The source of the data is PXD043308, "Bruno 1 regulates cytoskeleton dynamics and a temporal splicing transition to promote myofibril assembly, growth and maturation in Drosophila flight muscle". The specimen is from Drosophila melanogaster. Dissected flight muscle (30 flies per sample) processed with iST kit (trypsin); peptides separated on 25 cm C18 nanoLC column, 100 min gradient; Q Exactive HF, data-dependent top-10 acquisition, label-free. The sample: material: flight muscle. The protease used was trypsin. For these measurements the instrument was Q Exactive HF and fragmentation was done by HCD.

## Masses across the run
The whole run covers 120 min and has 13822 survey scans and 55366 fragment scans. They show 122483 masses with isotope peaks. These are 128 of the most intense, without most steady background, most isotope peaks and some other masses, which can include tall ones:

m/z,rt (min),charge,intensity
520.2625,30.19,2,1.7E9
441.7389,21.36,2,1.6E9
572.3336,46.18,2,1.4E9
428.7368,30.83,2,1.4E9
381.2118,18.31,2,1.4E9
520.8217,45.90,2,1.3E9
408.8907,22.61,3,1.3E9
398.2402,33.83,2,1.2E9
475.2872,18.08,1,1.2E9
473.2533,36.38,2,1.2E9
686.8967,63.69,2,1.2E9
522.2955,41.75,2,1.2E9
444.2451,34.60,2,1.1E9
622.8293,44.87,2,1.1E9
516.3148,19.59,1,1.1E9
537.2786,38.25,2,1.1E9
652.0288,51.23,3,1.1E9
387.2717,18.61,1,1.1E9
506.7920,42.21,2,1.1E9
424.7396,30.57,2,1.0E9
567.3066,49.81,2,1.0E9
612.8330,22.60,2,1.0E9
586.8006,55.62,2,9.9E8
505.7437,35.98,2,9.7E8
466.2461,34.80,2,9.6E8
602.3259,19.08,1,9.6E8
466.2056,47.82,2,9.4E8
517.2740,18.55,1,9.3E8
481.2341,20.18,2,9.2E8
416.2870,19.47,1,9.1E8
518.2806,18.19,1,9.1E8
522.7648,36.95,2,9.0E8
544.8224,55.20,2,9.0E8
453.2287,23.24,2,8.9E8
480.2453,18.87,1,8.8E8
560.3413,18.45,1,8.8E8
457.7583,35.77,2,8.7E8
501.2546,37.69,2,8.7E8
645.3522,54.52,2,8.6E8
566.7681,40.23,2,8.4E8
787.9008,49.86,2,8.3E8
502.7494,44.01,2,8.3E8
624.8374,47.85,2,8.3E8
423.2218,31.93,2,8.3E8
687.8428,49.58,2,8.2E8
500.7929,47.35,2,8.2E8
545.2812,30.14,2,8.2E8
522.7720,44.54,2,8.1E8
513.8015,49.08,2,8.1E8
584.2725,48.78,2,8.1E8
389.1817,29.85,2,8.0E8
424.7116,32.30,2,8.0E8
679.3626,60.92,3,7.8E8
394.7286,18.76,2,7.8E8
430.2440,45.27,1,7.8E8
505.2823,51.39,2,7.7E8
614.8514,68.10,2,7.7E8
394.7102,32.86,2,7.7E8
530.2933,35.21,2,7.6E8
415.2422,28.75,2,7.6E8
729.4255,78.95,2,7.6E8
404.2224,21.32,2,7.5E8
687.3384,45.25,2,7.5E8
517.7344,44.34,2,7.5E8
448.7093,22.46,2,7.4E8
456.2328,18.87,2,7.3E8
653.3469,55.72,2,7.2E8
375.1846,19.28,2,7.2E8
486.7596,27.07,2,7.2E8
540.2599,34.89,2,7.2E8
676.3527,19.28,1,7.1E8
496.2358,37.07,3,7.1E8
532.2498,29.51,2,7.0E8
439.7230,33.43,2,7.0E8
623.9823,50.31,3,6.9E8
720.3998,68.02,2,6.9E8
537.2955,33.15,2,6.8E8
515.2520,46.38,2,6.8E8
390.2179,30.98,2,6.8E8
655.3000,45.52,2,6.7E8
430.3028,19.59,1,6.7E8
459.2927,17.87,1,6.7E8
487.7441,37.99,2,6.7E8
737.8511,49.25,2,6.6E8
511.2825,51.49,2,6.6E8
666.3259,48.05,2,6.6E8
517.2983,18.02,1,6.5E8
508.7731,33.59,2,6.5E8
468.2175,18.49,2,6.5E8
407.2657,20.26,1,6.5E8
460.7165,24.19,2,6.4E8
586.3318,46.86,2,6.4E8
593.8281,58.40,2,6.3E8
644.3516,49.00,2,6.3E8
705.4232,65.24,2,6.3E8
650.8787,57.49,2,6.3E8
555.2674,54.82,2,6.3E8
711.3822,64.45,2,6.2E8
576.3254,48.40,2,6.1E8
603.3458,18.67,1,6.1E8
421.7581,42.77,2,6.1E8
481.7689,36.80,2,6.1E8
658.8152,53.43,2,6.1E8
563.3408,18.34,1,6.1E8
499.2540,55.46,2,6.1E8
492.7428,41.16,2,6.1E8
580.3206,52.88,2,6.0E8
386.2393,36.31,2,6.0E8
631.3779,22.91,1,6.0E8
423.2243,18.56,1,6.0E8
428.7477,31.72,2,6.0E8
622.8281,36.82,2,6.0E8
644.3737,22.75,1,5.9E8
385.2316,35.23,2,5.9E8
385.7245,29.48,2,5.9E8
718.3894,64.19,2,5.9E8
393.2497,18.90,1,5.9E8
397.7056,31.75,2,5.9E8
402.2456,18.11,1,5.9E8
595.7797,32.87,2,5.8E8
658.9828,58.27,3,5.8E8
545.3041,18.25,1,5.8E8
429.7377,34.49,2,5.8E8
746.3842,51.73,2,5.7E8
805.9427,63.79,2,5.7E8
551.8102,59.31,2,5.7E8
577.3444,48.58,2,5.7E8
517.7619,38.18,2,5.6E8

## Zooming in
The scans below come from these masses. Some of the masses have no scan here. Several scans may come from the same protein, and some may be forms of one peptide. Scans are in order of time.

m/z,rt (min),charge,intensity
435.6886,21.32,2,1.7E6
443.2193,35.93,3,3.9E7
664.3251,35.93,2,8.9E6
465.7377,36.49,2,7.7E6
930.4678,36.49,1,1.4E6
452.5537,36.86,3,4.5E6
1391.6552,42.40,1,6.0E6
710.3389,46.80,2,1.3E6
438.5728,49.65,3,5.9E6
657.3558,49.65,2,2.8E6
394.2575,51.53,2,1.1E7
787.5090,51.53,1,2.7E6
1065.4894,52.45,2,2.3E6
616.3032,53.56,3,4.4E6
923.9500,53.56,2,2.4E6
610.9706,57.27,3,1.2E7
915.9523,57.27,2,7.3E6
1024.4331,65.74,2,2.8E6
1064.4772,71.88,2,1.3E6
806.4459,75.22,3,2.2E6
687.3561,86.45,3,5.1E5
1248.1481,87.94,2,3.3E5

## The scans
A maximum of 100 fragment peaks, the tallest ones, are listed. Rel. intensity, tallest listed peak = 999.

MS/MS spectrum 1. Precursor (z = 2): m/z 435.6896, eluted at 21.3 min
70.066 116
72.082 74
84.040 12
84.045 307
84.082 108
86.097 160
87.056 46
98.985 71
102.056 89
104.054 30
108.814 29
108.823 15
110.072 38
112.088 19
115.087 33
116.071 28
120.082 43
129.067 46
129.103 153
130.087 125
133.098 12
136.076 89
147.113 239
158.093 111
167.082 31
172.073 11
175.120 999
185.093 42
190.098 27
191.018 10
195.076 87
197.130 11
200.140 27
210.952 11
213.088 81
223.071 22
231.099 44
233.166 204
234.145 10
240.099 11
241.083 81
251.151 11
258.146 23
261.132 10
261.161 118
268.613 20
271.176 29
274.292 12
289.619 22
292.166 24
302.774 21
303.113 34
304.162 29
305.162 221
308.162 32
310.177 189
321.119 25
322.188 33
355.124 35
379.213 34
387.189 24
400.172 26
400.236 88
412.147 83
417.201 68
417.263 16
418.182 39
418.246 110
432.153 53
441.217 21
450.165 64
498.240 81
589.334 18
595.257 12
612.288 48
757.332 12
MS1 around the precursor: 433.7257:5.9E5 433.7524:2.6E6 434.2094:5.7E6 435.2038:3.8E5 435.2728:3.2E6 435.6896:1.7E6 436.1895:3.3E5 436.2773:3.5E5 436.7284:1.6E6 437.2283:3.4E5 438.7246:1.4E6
Marked peaks:
| m/z | ion |
|---|---|
| 147.113 | y1 +K |
| 310.177 | y2 +Y |
| 441.217 | y3 +M |
| 498.240 | y4 +G |
| 612.288 | y5 +N |
| 129.103 | y1-18 |
| 130.087 | y1-17 |
| 292.166 | y2-18 |
| 595.257 | y5-17 |
| 241.083 | b2-18 |
| 355.124 | b3-18 |
| 412.147 | b4-18 |
| 102.056 | a1 |
| 231.099 | a2 |
| 303.113 | int NGM |
| 432.153 | int ENGM |
| 84.045 | E-18 immonium |
| 84.082 | K-17 immonium |
| 87.056 | N immonium |
| 104.054 | M immonium |
| 136.076 | Y immonium |
Likeliest peptide: EENGMYK
P(correct): 0.90
Source protein: Ryanodine receptor (RyR, Q24498)

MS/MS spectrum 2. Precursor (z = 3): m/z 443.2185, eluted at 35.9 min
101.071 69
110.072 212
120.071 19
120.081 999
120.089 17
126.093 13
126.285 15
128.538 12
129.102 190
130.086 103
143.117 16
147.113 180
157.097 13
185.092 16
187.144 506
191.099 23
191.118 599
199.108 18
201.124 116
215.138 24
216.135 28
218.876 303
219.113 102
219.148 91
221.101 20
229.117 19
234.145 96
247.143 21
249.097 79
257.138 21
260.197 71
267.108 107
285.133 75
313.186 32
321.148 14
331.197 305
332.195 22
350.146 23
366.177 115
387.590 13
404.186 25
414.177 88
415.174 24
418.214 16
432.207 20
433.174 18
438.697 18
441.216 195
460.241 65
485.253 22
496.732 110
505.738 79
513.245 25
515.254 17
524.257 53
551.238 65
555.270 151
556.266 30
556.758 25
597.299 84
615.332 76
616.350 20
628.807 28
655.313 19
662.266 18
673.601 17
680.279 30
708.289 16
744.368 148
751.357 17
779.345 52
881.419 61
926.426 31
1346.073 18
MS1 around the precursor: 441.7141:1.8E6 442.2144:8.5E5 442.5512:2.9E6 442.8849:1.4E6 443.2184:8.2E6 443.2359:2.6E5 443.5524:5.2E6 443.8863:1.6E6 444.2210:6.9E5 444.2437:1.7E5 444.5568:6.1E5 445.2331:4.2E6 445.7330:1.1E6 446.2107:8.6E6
Marked peaks:
| m/z | ion |
|---|---|
| 147.113 | y1 +K |
| 234.145 | y2 +S |
| 331.197 | y3 +P |
| 460.241 | y4 +E |
| 597.299 | y5 +H |
| 744.368 | y6 +F |
| 881.419 | y7 +H |
| 441.216 | y7^2+ |
| 505.738 | y8^2+ +E |
| 555.270 | y9^2+ +V |
| 628.807 | y10^2+ +F |
| 219.113 | b2 +AF |
| 366.177 | b6^2+ |
| 129.102 | y1-18 |
| 130.086 | y1-17 |
| 216.135 | y2-18 |
| 313.186 | y3-18 |
| 157.097 | y3-18^2+ |
| 432.207 | y7-18^2+ |
| 496.732 | y8-18^2+ |
| 191.118 | a2 |
| 185.092 | int PS |
| 201.124 | int VE-28 |
| 219.148 | int FV-28 |
| 229.117 | int VE |
| 247.143 | int FV |
| 249.097 | int EH-18 |
| 257.138 | int HF-28 |
| 267.108 | int EH |
| 285.133 | int HF |
| 414.177 | int EHF |
| 513.245 | int FVEH |
| 551.238 | int EHFH |
| 110.072 | H immonium |
| 120.081 | F immonium |
Likeliest peptide: AFVEHFHEPSK
P(correct): 0.99
Source protein: Ryanodine receptor (RyR, Q24498)

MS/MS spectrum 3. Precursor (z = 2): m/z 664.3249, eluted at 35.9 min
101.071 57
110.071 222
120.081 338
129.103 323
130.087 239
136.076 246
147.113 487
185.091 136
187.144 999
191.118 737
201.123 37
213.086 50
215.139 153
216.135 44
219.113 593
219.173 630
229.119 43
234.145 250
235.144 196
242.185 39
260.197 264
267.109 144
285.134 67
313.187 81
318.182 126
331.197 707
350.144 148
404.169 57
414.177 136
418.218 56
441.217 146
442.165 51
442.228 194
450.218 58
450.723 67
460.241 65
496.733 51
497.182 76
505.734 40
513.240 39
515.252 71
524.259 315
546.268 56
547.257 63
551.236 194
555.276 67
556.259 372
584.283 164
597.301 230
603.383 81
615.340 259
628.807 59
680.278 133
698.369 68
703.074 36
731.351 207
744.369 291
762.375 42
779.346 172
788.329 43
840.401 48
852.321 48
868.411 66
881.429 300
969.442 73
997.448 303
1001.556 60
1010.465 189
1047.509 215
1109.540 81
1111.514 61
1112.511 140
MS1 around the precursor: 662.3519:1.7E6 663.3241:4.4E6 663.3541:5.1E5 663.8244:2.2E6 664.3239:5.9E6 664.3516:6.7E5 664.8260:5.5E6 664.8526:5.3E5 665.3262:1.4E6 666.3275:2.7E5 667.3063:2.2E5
Same neutral mass as scan 2, at another charge and at about the same time. Shared peaks include that scan's y4, y5, y6, y7, y7^2+, y8^2+, y9^2+ and y10^2+.
Marked peaks:
| m/z | ion |
|---|---|
| 147.113 | y1 +K |
| 234.145 | y2 +S |
| 331.197 | y3 +P |
| 460.241 | y4 +E |
| 597.301 | y5 +H |
| 744.369 | y6 +F |
| 881.429 | y7 +H |
| 441.217 | y7^2+ |
| 1010.465 | y8 +E |
| 505.734 | y8^2+ |
| 1109.540 | y9 +V |
| 555.276 | y9^2+ |
| 628.807 | y10^2+ +F |
| 219.113 | b2 +AF |
| 318.182 | b3 +V |
| 584.283 | b5 +EH |
| 731.351 | b6 +F |
| 868.411 | b7 +H |
| 997.448 | b8 +E |
| 129.103 | y1-18 |
| 130.087 | y1-17 |
| 216.135 | y2-18 |
| 313.187 | y3-18 |
| 442.228 | y4-18 |
| 496.733 | y8-18^2+ |
| 546.268 | y9-18^2+ |
| 191.118 | a2 |
| 185.091 | int PS |
| 201.123 | int VE-28 |
| 229.119 | int VE |
| 267.109 | int EH |
| 285.134 | int HF |
| 414.177 | int EHF |
| 551.236 | int EHFH |
| 110.071 | H immonium |
| 120.081 | F immonium |
Likeliest peptide: AFVEHFHEPSK
P(correct): 0.99
Source protein: Ryanodine receptor (RyR, Q24498)

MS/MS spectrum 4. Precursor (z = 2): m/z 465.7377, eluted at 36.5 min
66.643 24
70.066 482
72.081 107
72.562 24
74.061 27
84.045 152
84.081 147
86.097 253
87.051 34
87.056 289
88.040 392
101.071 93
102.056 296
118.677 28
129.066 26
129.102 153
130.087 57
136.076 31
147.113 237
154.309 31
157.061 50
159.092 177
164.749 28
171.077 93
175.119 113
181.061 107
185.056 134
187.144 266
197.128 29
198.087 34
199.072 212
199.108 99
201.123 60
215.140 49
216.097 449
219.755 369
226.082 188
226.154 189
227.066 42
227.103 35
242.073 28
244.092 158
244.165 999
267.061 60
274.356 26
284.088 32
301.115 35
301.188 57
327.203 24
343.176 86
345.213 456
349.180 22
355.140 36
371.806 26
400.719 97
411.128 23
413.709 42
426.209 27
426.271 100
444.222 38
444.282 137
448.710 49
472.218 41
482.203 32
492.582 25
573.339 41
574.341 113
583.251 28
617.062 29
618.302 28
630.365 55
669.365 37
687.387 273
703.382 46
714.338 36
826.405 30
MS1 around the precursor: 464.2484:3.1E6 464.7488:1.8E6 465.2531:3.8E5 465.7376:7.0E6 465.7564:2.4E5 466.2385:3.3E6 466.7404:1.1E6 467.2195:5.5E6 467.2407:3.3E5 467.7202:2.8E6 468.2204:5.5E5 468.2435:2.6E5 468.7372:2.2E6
Marked peaks:
| m/z | ion |
|---|---|
| 147.113 | y1 +K |
| 244.165 | y2 +P |
| 345.213 | y3 +T |
| 444.282 | y4 +V |
| 630.365 | y5 +W |
| 687.387 | y6 +G |
| 244.092 | b2 +NE |
| 301.115 | b3 +G |
| 129.102 | y1-18 |
| 130.087 | y1-17 |
| 226.154 | y2-18 |
| 327.203 | y3-18 |
| 426.271 | y4-18 |
| 226.082 | b2-18 |
| 227.066 | b2-17 |
| 284.088 | b3-17 |
| 87.056 | a1 |
| 216.097 | a2 |
| 199.108 | int TP |
| 201.123 | int VT |
| 343.176 | int GWV |
| 444.222 | int GWVT |
| 472.218 | int EGWV |
| 70.066 | P immonium |
| 72.081 | V immonium |
| 74.061 | T immonium |
| 84.045 | E-18 immonium |
| 84.081 | K-17 immonium |
| 102.056 | E immonium |
| 159.092 | W immonium |
Likeliest peptide: NEGWVTPK
P(correct): 0.99
Source protein: Ryanodine receptor (RyR, Q24498)

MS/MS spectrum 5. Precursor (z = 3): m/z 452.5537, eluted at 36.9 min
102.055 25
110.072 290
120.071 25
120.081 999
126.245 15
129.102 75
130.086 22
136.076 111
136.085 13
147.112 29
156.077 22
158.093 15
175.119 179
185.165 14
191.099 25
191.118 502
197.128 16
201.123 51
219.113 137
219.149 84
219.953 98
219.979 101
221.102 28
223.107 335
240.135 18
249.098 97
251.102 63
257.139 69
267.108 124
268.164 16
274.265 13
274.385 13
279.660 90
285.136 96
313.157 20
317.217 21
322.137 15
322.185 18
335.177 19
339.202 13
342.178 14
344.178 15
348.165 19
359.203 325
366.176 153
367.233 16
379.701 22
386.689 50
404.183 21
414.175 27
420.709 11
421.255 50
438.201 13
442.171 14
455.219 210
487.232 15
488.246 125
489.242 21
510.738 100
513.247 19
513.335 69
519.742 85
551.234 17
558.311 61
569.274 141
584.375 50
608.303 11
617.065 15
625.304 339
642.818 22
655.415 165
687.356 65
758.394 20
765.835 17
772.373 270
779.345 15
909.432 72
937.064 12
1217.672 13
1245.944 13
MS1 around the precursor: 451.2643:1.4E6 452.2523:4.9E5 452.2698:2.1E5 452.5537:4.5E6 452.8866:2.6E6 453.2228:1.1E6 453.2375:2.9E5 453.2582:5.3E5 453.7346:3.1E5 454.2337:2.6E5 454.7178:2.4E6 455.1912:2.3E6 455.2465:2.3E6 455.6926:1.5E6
Compared with scan 3, this peptide measures about 28.00 Da heavier. The peaks in common include that scan's b2 and y1. Moved by the same mass: scan 3's y3 to 359.203, y4 to 488.246, y5 to 625.304, y6 to 772.373, y7 to 909.432.
Marked peaks:
| m/z | ion |
|---|---|
| 147.112 | y1 +K |
| 359.203 | y3 +PS(fo) |
| 488.246 | y4 +E |
| 625.304 | y5 +H |
| 313.157 | y5^2+ |
| 772.373 | y6 +F |
| 386.689 | y6^2+ |
| 909.432 | y7 +H |
| 455.219 | y7^2+ |
| 519.742 | y8^2+ +E |
| 569.274 | y9^2+ +V |
| 642.818 | y10^2+ +F |
| 219.113 | b2 +AF |
| 366.176 | b6^2+ |
| 130.086 | y1-17 |
| 510.738 | y8-18^2+ |
| 191.118 | a2 |
| 285.136 | int HF |
| 513.247 | int FVEH |
| 102.055 | E immonium |
| 110.072 | H immonium |
| 120.081 | F immonium |
Likeliest peptide: AFVEHFHEPS(fo)K
P(correct): 0.85
Source protein: Ryanodine receptor (RyR, Q24498)

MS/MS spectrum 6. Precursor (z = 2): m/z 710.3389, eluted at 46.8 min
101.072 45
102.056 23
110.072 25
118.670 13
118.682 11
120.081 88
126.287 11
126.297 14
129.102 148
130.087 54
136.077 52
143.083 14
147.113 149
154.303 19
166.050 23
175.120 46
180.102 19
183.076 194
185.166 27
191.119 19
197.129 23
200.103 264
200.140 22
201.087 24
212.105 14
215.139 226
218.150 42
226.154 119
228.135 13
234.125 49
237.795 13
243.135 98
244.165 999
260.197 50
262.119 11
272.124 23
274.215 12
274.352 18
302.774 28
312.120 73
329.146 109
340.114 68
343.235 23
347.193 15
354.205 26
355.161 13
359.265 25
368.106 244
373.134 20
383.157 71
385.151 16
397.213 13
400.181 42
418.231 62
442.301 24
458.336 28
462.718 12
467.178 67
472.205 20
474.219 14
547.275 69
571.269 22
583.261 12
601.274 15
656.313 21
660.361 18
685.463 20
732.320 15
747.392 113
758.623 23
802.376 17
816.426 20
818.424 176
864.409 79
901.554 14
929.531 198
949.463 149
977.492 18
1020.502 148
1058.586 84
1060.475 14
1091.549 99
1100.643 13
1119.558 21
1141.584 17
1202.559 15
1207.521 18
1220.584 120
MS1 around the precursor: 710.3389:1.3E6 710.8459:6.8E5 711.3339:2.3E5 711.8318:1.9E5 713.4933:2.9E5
Marked peaks:
| m/z | ion |
|---|---|
| 147.113 | y1 +K |
| 218.150 | y2 +A |
| 347.193 | y3 +E |
| 418.231 | y4 +A |
| 547.275 | y5 +E |
| 660.361 | y6 +I |
| 747.392 | y7 +S |
| 818.424 | y8 +A |
| 949.463 | y9 +M |
| 1020.502 | y10 +A |
| 1091.549 | y11 +A |
| 1220.584 | y12 +E |
| 200.103 | b2 +AQ |
| 329.146 | b3 +E |
| 400.181 | b4 +A |
| 1202.559 | b12 |
| 129.102 | y1-18 |
| 130.087 | y1-17 |
| 200.140 | y2-18 |
| 183.076 | b2-17 |
| 312.120 | b3-17 |
| 383.157 | b4-17 |
| 272.124 | int EAA |
| 101.072 | Q immonium |
| 102.056 | E immonium |
Likeliest peptide: AQEAAMASIEAEAK
P(correct): 0.90
Source protein: Ryanodine receptor (RyR, Q24498)

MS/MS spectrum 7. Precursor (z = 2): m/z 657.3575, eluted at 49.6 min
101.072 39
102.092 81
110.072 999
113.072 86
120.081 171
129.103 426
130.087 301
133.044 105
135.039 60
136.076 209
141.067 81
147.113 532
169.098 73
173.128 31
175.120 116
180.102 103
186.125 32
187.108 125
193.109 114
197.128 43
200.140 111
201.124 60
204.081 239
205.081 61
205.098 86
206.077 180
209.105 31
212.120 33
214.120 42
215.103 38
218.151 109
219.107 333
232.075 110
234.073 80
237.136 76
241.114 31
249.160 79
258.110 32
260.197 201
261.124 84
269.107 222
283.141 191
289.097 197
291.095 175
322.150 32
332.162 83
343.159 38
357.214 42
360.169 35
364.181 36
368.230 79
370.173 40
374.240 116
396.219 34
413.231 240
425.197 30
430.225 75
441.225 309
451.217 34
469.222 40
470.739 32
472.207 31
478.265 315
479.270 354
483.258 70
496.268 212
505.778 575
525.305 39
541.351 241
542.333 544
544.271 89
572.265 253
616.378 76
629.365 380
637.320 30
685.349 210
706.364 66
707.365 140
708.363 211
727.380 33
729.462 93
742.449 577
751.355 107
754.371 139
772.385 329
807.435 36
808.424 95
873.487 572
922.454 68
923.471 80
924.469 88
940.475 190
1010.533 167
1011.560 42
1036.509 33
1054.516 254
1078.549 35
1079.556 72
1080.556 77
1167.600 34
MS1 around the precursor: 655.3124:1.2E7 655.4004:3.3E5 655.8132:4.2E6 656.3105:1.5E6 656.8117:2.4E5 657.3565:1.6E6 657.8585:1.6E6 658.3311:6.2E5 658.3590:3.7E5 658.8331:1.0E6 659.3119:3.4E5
Marked peaks:
| m/z | ion |
|---|---|
| 147.113 | y1 +K |
| 260.197 | y2 +I |
| 374.240 | y3 +N |
| 542.333 | y5 +PA |
| 629.365 | y6 +S |
| 742.449 | y7 +L |
| 873.487 | y8 +M |
| 505.778 | y9^2+ +H |
| 205.098 | b2 +FG |
| 441.225 | b4 +VH |
| 572.265 | b5 +M |
| 685.349 | b6 +L |
| 772.385 | b7 +S |
| 940.475 | b9 +PA |
| 470.739 | b9^2+ |
| 1054.516 | b10 +N |
| 1167.600 | b11 +I |
| 129.103 | y1-18 |
| 130.087 | y1-17 |
| 357.214 | y3-17 |
| 525.305 | y5-17 |
| 754.371 | b7-18 |
| 922.454 | b9-18 |
| 1036.509 | b10-18 |
| 413.231 | a4 |
| 544.271 | a5 |
| 169.098 | int PA |
| 173.128 | int LS-28 |
| 201.124 | int LS |
| 237.136 | int VH |
| 241.114 | int HM-28 |
| 269.107 | int HM |
| 283.141 | int PAN |
| 332.162 | int MLS |
| 370.173 | int SPAN |
| 425.197 | int GVHM |
| 469.222 | int HMLS |
| 110.072 | H immonium |
| 120.081 | F immonium |
Likeliest peptide: FGVHMLSPANIK
P(correct): 0.99
Source protein: Ryanodine receptor (RyR, Q24498)

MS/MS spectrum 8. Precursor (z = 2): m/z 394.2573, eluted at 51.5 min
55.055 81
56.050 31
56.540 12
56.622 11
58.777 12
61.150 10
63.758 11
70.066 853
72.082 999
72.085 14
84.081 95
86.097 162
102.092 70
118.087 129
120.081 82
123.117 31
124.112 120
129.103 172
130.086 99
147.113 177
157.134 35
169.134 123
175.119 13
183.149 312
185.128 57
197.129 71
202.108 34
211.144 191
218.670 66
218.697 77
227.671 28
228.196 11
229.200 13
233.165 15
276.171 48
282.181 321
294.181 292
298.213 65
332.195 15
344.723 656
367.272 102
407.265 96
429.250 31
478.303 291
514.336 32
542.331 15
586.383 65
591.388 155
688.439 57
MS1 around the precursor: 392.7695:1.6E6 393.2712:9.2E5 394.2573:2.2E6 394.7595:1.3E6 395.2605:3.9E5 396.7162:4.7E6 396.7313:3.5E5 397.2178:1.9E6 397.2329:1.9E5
Marked peaks:
| m/z | ion |
|---|---|
| 147.113 | y1 +K |
| 294.181 | y2 +F |
| 407.265 | y3 +I |
| 478.303 | y4 +A |
| 591.388 | y5 +L |
| 688.439 | y6 +P |
| 344.723 | y6^2+ |
| 197.129 | b2 +VP |
| 129.103 | y1-18 |
| 130.086 | y1-17 |
| 276.171 | y2-18 |
| 169.134 | a2 |
| 157.134 | int LA-28 |
| 183.149 | int PL-28 |
| 185.128 | int LA |
| 211.144 | int PL |
| 282.181 | int PLA |
| 298.213 | int LAI |
| 332.195 | int AIF |
| 542.331 | int PLAIF |
| 70.066 | P immonium |
| 72.082 | V immonium |
| 84.081 | K-17 immonium |
| 86.097 | L/I immonium |
| 120.081 | F immonium |
Likeliest peptide: VPLAIFK
P(correct): 0.99
Source protein: Ryanodine receptor (RyR, Q24498)

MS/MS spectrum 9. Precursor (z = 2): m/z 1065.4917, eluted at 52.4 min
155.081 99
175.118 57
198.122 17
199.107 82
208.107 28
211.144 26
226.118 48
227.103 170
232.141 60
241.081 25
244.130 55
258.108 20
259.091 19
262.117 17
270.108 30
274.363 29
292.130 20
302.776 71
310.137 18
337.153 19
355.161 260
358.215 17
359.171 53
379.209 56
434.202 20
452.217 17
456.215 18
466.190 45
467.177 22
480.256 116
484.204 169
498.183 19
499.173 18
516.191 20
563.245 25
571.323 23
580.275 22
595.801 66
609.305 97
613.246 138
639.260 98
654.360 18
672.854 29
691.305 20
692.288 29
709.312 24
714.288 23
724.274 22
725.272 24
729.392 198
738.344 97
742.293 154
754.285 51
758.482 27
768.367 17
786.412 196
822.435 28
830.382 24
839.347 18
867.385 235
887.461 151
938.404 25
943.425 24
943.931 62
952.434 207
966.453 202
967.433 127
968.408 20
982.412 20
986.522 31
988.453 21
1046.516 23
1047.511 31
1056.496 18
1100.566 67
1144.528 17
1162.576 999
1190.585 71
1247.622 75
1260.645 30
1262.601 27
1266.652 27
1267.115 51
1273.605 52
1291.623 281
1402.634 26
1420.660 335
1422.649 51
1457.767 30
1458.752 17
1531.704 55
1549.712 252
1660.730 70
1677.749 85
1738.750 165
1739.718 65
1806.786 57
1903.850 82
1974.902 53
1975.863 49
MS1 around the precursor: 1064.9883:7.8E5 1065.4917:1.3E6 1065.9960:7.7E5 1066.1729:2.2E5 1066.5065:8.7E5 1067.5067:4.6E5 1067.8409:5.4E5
Marked peaks:
| m/z | ion |
|---|---|
| 175.118 | y1 +R |
| 232.141 | y2 +G |
| 379.209 | y3 +F |
| 480.256 | y4 +T |
| 609.305 | y5 +E |
| 738.344 | y6 +E |
| 867.385 | y7 +E |
| 966.453 | y8 +V |
| 1162.576 | y10 +PV |
| 1291.623 | y11 +E |
| 1420.660 | y12 +E |
| 1549.712 | y13 +E |
| 1677.749 | y14 +Q |
| 1806.786 | y15 +E |
| 1903.850 | y16 +P |
| 952.434 | y16^2+ |
| 1974.902 | y17 +A |
| 155.081 | b2 +GP |
| 226.118 | b3 +A |
| 452.217 | b5 +PE |
| 580.275 | b6 +Q |
| 709.312 | b7 +E |
| 1262.601 | b12 |
| 1047.511 | y9-18 |
| 1273.605 | y11-18 |
| 1402.634 | y12-18 |
| 1531.704 | y13-18 |
| 1660.730 | y14-17 |
| 830.382 | y14-18^2+ |
| 943.425 | y16-18^2+ |
| 943.931 | y16-17^2+ |
| 208.107 | b3-18 |
| 434.202 | b5-18 |
| 563.245 | b6-17 |
| 691.305 | b7-18 |
| 692.288 | b7-17 |
| 198.122 | a3 |
| 199.107 | int PE-28 |
| 227.103 | int PE |
| 241.081 | int EE-18 |
| 258.108 | int EQ |
| 259.091 | int EE |
| 337.153 | int PEQ-18 |
| 355.161 | int PEQ |
| 484.204 | int PEQE |
| 516.191 | int EQEE |
| 613.246 | int PEQEE |
| 742.293 | int PEQEEE |
Likeliest peptide: GPAPEQEEEPVVEEETFGR with an M+1 precursor
P(correct): 0.99
Source protein: Ryanodine receptor (RyR, Q24498)

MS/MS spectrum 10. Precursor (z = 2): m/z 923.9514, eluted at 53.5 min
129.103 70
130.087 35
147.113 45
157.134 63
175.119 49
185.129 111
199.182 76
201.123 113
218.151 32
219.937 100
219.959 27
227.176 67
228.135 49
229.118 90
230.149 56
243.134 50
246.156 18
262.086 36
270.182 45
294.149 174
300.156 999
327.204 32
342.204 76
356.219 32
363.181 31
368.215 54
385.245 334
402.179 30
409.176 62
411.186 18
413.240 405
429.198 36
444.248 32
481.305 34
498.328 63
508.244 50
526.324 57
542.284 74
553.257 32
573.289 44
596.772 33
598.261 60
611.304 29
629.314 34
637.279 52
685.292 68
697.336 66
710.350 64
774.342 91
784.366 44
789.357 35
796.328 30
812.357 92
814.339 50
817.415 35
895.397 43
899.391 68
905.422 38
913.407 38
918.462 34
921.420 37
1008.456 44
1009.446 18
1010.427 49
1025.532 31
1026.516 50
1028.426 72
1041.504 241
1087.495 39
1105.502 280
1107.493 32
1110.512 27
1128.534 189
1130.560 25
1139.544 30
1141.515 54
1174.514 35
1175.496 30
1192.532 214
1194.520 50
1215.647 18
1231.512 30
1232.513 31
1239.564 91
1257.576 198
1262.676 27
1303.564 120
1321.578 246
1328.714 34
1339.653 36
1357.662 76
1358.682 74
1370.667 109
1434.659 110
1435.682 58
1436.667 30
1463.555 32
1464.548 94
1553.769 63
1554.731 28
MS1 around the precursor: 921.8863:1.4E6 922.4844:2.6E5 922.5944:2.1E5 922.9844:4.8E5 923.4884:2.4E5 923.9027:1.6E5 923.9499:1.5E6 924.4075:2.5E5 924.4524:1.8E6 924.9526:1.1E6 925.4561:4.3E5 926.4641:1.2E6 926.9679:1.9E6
Marked peaks:
| m/z | ion |
|---|---|
| 147.113 | y1 +K |
| 294.149 | y2 +M(ox) |
| 409.176 | y3 +D |
| 508.244 | y4 +V |
| 774.342 | y6 +HE |
| 921.420 | y7 +F |
| 1008.456 | y8 +S |
| 1105.502 | y9 +P |
| 553.257 | y9^2+ |
| 1192.532 | y10 +S |
| 596.772 | y10^2+ |
| 1321.578 | y11 +E |
| 1434.659 | y12 +I |
| 185.129 | b2 +LA |
| 300.156 | b3 +D |
| 413.240 | b4 +L |
| 526.324 | b5 +I |
| 1339.653 | b12 |
| 129.103 | y1-18 |
| 130.087 | y1-17 |
| 230.149 | y2-64 |
| 444.248 | y4-64 |
| 573.289 | y5-64 |
| 710.350 | y6-64 |
| 1041.504 | y9-64 |
| 1087.495 | y9-18 |
| 1128.534 | y10-64 |
| 1174.514 | y10-18 |
| 1175.496 | y10-17 |
| 1257.576 | y11-64 |
| 1303.564 | y11-18 |
| 1370.667 | y12-64 |
| 157.134 | a2 |
| 385.245 | a4 |
| 498.328 | a5 |
| 199.182 | int LI-28 |
| 201.123 | int DL-28 |
| 227.176 | int LI |
| 229.118 | int DL |
| 243.134 | int IE |
| 342.204 | int DLI |
| 356.219 | int LIE |
| 598.261 | int PSFHE |
| 697.336 | int PSFHEV |
Likeliest peptide: LADLIESPSFHEVDM(ox)K
P(correct): 0.99
Source protein: Ryanodine receptor (RyR, Q24498)

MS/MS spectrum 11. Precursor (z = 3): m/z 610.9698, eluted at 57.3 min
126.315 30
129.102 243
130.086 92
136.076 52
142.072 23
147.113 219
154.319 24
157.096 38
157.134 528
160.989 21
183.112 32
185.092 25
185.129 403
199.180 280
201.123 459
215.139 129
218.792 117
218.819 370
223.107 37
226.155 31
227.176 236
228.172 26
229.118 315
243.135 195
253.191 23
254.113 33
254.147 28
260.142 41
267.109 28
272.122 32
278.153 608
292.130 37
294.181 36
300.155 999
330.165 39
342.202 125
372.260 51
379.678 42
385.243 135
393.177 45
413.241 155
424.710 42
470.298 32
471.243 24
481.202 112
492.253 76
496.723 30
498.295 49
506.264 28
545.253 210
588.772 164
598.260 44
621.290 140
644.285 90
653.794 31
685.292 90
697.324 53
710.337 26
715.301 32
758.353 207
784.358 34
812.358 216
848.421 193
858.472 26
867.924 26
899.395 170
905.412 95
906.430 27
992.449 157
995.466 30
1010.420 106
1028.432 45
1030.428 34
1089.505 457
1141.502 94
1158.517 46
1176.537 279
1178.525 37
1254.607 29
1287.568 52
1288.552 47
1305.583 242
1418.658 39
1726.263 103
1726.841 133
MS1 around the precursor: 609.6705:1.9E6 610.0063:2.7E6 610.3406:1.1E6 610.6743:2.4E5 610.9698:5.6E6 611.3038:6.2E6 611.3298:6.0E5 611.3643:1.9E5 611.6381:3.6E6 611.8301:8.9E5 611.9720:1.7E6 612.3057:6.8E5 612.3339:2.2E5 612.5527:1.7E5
Against scan 10, the neutral mass is about 16.00 Da lighter. The peaks in common include scan 10's b2, b3, b4 and y1. Moved by the same mass: scan 10's y2 to 278.153, y3 to 393.177, y4 to 492.253, y6 to 758.353, y7 to 905.412.
Marked peaks:
| m/z | ion |
|---|---|
| 147.113 | y1 +K |
| 278.153 | y2 +M |
| 393.177 | y3 +D |
| 492.253 | y4 +V |
| 621.290 | y5 +E |
| 758.353 | y6 +H |
| 379.678 | y6^2+ |
| 905.412 | y7 +F |
| 992.449 | y8 +S |
| 496.723 | y8^2+ |
| 1089.505 | y9 +P |
| 545.253 | y9^2+ |
| 1176.537 | y10 +S |
| 588.772 | y10^2+ |
| 1305.583 | y11 +E |
| 1418.658 | y12 +I |
| 185.129 | b2 +LA |
| 300.155 | b3 +D |
| 413.241 | b4 +L |
| 129.102 | y1-18 |
| 130.086 | y1-17 |
| 260.142 | y2-18 |
| 1158.517 | y10-18 |
| 1287.568 | y11-18 |
| 1288.552 | y11-17 |
| 644.285 | y11-18^2+ |
| 157.134 | a2 |
| 385.243 | a4 |
| 157.096 | int SP-28 |
| 185.092 | int SP |
| 199.180 | int LI-28 |
| 201.123 | int DL-28 |
| 215.139 | int IE-28 |
| 227.176 | int LI |
| 229.118 | int DL |
| 243.135 | int IE |
| 254.113 | int SPS-18 |
| 267.109 | int HE |
| 272.122 | int SPS |
| 330.165 | int IES |
| 342.202 | int DLI |
| 471.243 | int DLIE |
| 481.202 | int HEVD |
| 598.260 | int PSFHE |
Likeliest peptide: LADLIESPSFHEVDMK
P(correct): 0.99
Source protein: Ryanodine receptor (RyR, Q24498)

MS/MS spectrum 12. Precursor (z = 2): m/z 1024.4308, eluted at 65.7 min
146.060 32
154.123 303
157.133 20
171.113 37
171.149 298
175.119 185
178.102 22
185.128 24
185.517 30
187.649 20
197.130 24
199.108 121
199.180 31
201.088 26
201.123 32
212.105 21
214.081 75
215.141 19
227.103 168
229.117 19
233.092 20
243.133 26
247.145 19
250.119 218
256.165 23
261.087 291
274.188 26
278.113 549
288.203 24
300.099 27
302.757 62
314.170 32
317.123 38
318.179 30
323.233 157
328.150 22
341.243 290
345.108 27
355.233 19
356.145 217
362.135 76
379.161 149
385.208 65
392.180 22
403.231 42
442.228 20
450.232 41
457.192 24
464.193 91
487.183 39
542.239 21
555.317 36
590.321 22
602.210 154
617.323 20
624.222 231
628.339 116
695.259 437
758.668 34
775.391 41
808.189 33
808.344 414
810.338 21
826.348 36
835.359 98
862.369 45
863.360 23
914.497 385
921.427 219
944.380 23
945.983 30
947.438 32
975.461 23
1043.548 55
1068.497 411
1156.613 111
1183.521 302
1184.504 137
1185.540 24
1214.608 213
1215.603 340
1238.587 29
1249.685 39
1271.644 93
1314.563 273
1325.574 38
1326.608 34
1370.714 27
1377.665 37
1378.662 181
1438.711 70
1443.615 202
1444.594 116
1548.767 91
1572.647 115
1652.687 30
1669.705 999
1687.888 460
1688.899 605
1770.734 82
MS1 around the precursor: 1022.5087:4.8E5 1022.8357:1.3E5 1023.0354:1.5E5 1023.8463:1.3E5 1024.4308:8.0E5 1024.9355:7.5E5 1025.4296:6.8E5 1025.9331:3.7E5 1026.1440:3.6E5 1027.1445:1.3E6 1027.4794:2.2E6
Marked peaks:
| m/z | ion |
|---|---|
| 175.119 | y1 +R |
| 464.193 | y3 +C(cam)E |
| 624.222 | y4 +C(cam) |
| 695.259 | y5 +A |
| 808.344 | y6 +L |
| 921.427 | y7 +L |
| 1068.497 | y8 +F |
| 1183.521 | y9 +D |
| 1314.563 | y10 +M |
| 1443.615 | y11 +E |
| 1572.647 | y12 +E |
| 1669.705 | y13 +P |
| 835.359 | y13^2+ |
| 1770.734 | y14 +T |
| 278.113 | b2 +NY |
| 379.161 | b3 +T |
| 1652.687 | y13-17 |
| 826.348 | y13-18^2+ |
| 261.087 | b2-17 |
| 362.135 | b3-17 |
| 250.119 | a2 |
| 157.133 | int LA-28 |
| 171.113 | int TP-28 |
| 185.128 | int LA |
| 199.108 | int TP |
| 227.103 | int PE |
| 328.150 | int TPE |
| 356.145 | int PEE |
| 457.192 | int TPEE |
| 487.183 | int PEEM |
| 602.210 | int PEEMD |
Likeliest peptide: NYTPEEMDFLLAC(cam)C(cam)ER
P(correct): 0.99
Source protein: Ryanodine receptor (RyR, Q24498)

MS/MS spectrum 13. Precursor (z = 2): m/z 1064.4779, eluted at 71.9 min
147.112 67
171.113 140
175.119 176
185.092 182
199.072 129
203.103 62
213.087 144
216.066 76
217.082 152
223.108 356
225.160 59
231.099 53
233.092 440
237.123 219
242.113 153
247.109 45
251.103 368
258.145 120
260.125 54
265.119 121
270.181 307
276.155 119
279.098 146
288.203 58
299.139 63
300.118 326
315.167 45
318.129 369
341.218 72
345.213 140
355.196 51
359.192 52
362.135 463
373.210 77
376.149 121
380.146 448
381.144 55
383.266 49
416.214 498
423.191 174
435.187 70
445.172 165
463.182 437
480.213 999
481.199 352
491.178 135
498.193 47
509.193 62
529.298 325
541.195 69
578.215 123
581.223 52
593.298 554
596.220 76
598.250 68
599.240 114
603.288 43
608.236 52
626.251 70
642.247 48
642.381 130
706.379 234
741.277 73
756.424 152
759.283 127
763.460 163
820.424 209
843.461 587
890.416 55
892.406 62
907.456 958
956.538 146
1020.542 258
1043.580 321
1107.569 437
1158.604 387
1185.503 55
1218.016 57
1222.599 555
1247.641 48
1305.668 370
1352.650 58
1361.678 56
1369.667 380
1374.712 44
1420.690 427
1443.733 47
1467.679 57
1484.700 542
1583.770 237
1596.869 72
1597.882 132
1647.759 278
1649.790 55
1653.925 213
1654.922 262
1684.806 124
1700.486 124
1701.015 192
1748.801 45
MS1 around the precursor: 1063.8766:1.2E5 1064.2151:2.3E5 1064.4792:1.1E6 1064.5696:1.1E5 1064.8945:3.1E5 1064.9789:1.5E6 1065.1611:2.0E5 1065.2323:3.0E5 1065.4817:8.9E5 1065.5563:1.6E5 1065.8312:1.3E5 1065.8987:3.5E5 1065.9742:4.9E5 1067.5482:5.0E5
Marked peaks:
| m/z | ion |
|---|---|
| 147.112 | y1 +K |
| 276.155 | y2 +E |
| 423.191 | y3 +M(ox) |
| 480.213 | y4 +G |
| 593.298 | y5 +L |
| 706.379 | y6 +L |
| 820.424 | y7 +N |
| 907.456 | y8 +S |
| 1020.542 | y9 +I |
| 1107.569 | y10 +S |
| 1222.599 | y11 +D |
| 1369.667 | y12 +F |
| 1484.700 | y13 +D |
| 1647.759 | y14 +Y |
| 1748.801 | y15 +T |
| 251.103 | b2 +YS |
| 380.146 | b3 +E |
| 759.283 | b6 +TYD |
| 258.145 | y2-18 |
| 359.192 | y3-64 |
| 416.214 | y4-64 |
| 529.298 | y5-64 |
| 642.381 | y6-64 |
| 756.424 | y7-64 |
| 843.461 | y8-64 |
| 956.538 | y9-64 |
| 1043.580 | y10-64 |
| 1158.604 | y11-64 |
| 603.288 | y11-17^2+ |
| 1305.668 | y12-64 |
| 1352.650 | y12-17 |
| 1420.690 | y13-64 |
| 1467.679 | y13-17 |
| 1583.770 | y14-64 |
| 1684.806 | y15-64 |
| 233.092 | b2-18 |
| 362.135 | b3-18 |
| 463.182 | b4-18 |
| 626.251 | b5-18 |
| 741.277 | b6-18 |
| 223.108 | a2 |
| 171.113 | int LG |
| 199.072 | int SE-18 |
| 203.103 | int ET-28 |
| 213.087 | int ET-18 |
| 217.082 | int SE |
| 231.099 | int ET |
| 237.123 | int TY-28 |
| 247.109 | int TY-18 |
| 265.119 | int TY |
| 279.098 | int YD |
| 300.118 | int SET-18 |
| 315.167 | int ISN |
| 318.129 | int SET |
| 341.218 | int NLL |
| 541.195 | int YDFD |
Likeliest peptide: YSETYDFDSISNLLGM(ox)EK
P(correct): 0.99
Source protein: Ryanodine receptor (RyR, Q24498)

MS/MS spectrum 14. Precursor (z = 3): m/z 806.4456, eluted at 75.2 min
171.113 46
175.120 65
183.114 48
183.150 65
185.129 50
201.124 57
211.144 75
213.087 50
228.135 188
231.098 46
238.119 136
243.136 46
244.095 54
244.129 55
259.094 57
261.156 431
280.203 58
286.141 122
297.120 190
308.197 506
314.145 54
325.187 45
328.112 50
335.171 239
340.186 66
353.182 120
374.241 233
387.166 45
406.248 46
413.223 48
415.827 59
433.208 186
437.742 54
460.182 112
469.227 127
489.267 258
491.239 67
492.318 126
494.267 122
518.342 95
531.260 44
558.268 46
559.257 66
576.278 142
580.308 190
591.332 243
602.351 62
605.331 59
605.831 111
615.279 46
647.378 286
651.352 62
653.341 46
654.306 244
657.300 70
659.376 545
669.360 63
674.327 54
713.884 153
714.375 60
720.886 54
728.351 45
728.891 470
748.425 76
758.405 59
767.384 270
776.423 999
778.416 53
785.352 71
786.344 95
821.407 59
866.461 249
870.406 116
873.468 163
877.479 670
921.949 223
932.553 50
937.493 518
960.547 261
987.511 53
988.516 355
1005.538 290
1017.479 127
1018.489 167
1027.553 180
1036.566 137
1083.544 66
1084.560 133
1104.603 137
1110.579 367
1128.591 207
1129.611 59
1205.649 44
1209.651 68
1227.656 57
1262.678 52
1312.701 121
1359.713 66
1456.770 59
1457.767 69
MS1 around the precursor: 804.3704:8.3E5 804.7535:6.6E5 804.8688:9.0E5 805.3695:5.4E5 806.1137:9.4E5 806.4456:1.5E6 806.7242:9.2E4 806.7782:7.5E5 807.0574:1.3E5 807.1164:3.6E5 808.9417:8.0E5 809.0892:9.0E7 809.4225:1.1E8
Marked peaks:
| m/z | ion |
|---|---|
| 261.156 | y2 +NK |
| 374.241 | y3 +I |
| 489.267 | y4 +D |
| 602.351 | y5 +L |
| 659.376 | y6 +G |
| 877.479 | y8 +AF |
| 1005.538 | y9 +Q |
| 1104.603 | y10 +V |
| 1205.649 | y11 +T |
| 1262.678 | y12 +G |
| 1359.713 | y13 +P |
| 1456.770 | y14 +P |
| 728.891 | y14^2+ |
| 185.129 | b2 +AL |
| 492.318 | b5 +PPL |
| 960.547 | b9 |
| 1312.701 | b13 |
| 244.129 | y2-17 |
| 987.511 | y9-18 |
| 988.516 | y9-17 |
| 494.267 | y9-18^2+ |
| 286.141 | int GLD |
| 308.197 | int LPP |
| 340.186 | int PLE |
| 353.182 | int PPGT |
| 433.208 | int FGLD |
| 469.227 | int PLEE |
| 580.308 | int PPGTVQ |
| 647.378 | int PPLPLE |
| 1457.767 | y14 iso1 |
Likeliest peptide: ALPPLPLEEPPGTVQAFGLDINK with an M+1 precursor
P(correct): 0.99
Source protein: Ryanodine receptor (RyR, Q24498)

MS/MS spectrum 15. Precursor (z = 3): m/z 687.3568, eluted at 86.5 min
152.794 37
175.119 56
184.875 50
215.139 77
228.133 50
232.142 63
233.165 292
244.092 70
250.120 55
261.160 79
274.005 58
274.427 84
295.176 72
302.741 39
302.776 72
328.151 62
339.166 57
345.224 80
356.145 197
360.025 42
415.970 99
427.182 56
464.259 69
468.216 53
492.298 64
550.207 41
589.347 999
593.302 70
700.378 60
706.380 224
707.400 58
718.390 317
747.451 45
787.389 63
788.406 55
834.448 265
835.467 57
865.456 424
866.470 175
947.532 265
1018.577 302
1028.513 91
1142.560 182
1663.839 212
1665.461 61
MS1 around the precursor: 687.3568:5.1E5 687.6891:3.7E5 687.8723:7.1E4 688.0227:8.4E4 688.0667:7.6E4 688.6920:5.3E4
Marked peaks:
| m/z | ion |
|---|---|
| 175.119 | y1 +R |
| 232.142 | y2 +G |
| 345.224 | y3 +L |
| 492.298 | y4 +F |
| 589.347 | y5 +P |
| 295.176 | y5^2+ |
| 718.390 | y6 +E |
| 865.456 | y7 +F |
| 1028.513 | y8 +Y |
| 1142.560 | y9 +N |
| 261.160 | b2 +FL |
| 700.378 | y6-18 |
| 787.389 | b8-18 |
| 233.165 | a2 |
| 228.133 | int LN |
Likeliest peptide: FLETAGSVLNYFEPFLGR
P(correct): 0.99
Source protein: Ryanodine receptor (RyR, Q24498)

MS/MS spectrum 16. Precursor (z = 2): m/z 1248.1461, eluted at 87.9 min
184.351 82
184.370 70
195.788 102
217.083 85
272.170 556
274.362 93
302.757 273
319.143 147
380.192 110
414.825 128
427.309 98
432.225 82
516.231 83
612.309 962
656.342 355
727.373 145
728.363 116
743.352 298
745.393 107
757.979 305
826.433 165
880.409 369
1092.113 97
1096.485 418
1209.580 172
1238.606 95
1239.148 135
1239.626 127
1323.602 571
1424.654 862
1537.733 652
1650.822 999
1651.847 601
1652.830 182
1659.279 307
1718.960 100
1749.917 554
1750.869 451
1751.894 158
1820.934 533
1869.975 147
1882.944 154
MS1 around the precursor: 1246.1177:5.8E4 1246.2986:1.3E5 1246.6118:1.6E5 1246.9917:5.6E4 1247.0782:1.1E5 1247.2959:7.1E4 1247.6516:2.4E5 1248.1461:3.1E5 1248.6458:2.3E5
Marked peaks:
| m/z | ion |
|---|---|
| 272.170 | y2 +PR |
| 612.309 | y5 +PNE |
| 743.352 | y6 +M |
| 880.409 | y7 +H |
| 1096.485 | y9 +SE |
| 1209.580 | y10 +L |
| 1323.602 | y11 +N |
| 1424.654 | y12 +T |
| 1537.733 | y13 +L |
| 1650.822 | y14 +L |
| 1749.917 | y15 +V |
| 1820.934 | y16 +A |
| 745.393 | b7 |
| 1882.944 | b17 |
| 656.342 | b6-18 |
| 727.373 | b7-18 |
| 728.363 | b7-17 |
| 826.433 | b8-18 |
| 1239.148 | parent-17^2+ |
| 217.083 | int SE |
| 432.225 | int IGFN |
Likeliest peptide: EIGFNLAVLLTNLSEHMPNEPR with an M+1 precursor
P(correct): 0.99
Source protein: Ryanodine receptor (RyR, Q24498)

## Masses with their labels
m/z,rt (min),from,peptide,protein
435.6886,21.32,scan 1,EENGMYK,RyR
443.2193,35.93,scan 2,AFVEHFHEPSK,RyR
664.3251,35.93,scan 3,AFVEHFHEPSK,RyR
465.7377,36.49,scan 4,NEGWVTPK,RyR
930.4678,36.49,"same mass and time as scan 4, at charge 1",NEGWVTPK,RyR
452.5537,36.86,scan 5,AFVEHFHEPS(fo)K,RyR
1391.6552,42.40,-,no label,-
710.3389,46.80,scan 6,AQEAAMASIEAEAK,RyR
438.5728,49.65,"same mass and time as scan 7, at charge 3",FGVHMLSPANIK,RyR
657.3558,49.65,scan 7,FGVHMLSPANIK,RyR
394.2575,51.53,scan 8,VPLAIFK,RyR
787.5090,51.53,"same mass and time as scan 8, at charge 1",VPLAIFK,RyR
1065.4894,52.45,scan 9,GPAPEQEEEPVVEEETFGR with an M+1 precursor,RyR
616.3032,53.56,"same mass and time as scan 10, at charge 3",LADLIESPSFHEVDM(ox)K,RyR
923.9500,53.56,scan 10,LADLIESPSFHEVDM(ox)K,RyR
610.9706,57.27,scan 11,LADLIESPSFHEVDMK,RyR
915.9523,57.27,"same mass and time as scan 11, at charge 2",LADLIESPSFHEVDMK,RyR
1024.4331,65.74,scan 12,NYTPEEMDFLLAC(cam)C(cam)ER,RyR
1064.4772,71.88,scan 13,YSETYDFDSISNLLGM(ox)EK,RyR
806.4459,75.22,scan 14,ALPPLPLEEPPGTVQAFGLDINK with an M+1 precursor,RyR
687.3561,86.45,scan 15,FLETAGSVLNYFEPFLGR,RyR
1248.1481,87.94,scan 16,EIGFNLAVLLTNLSEHMPNEPR with an M+1 precursor,RyR

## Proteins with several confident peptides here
- Scans 1, 2, 3, 4, 5, 6, 7, 8, 9, 10, 11, 12, 13, 14, 15 and 16: 13 peptides of Ryanodine receptor (RyR, Q24498). These scans cover residues 4198-4221, 4232-4247, 4257-4289, 4293-4310, 4427-4438, 4488-4536, 4600-4613, 4757-4763 and 4819-4836 of its 5127 residues.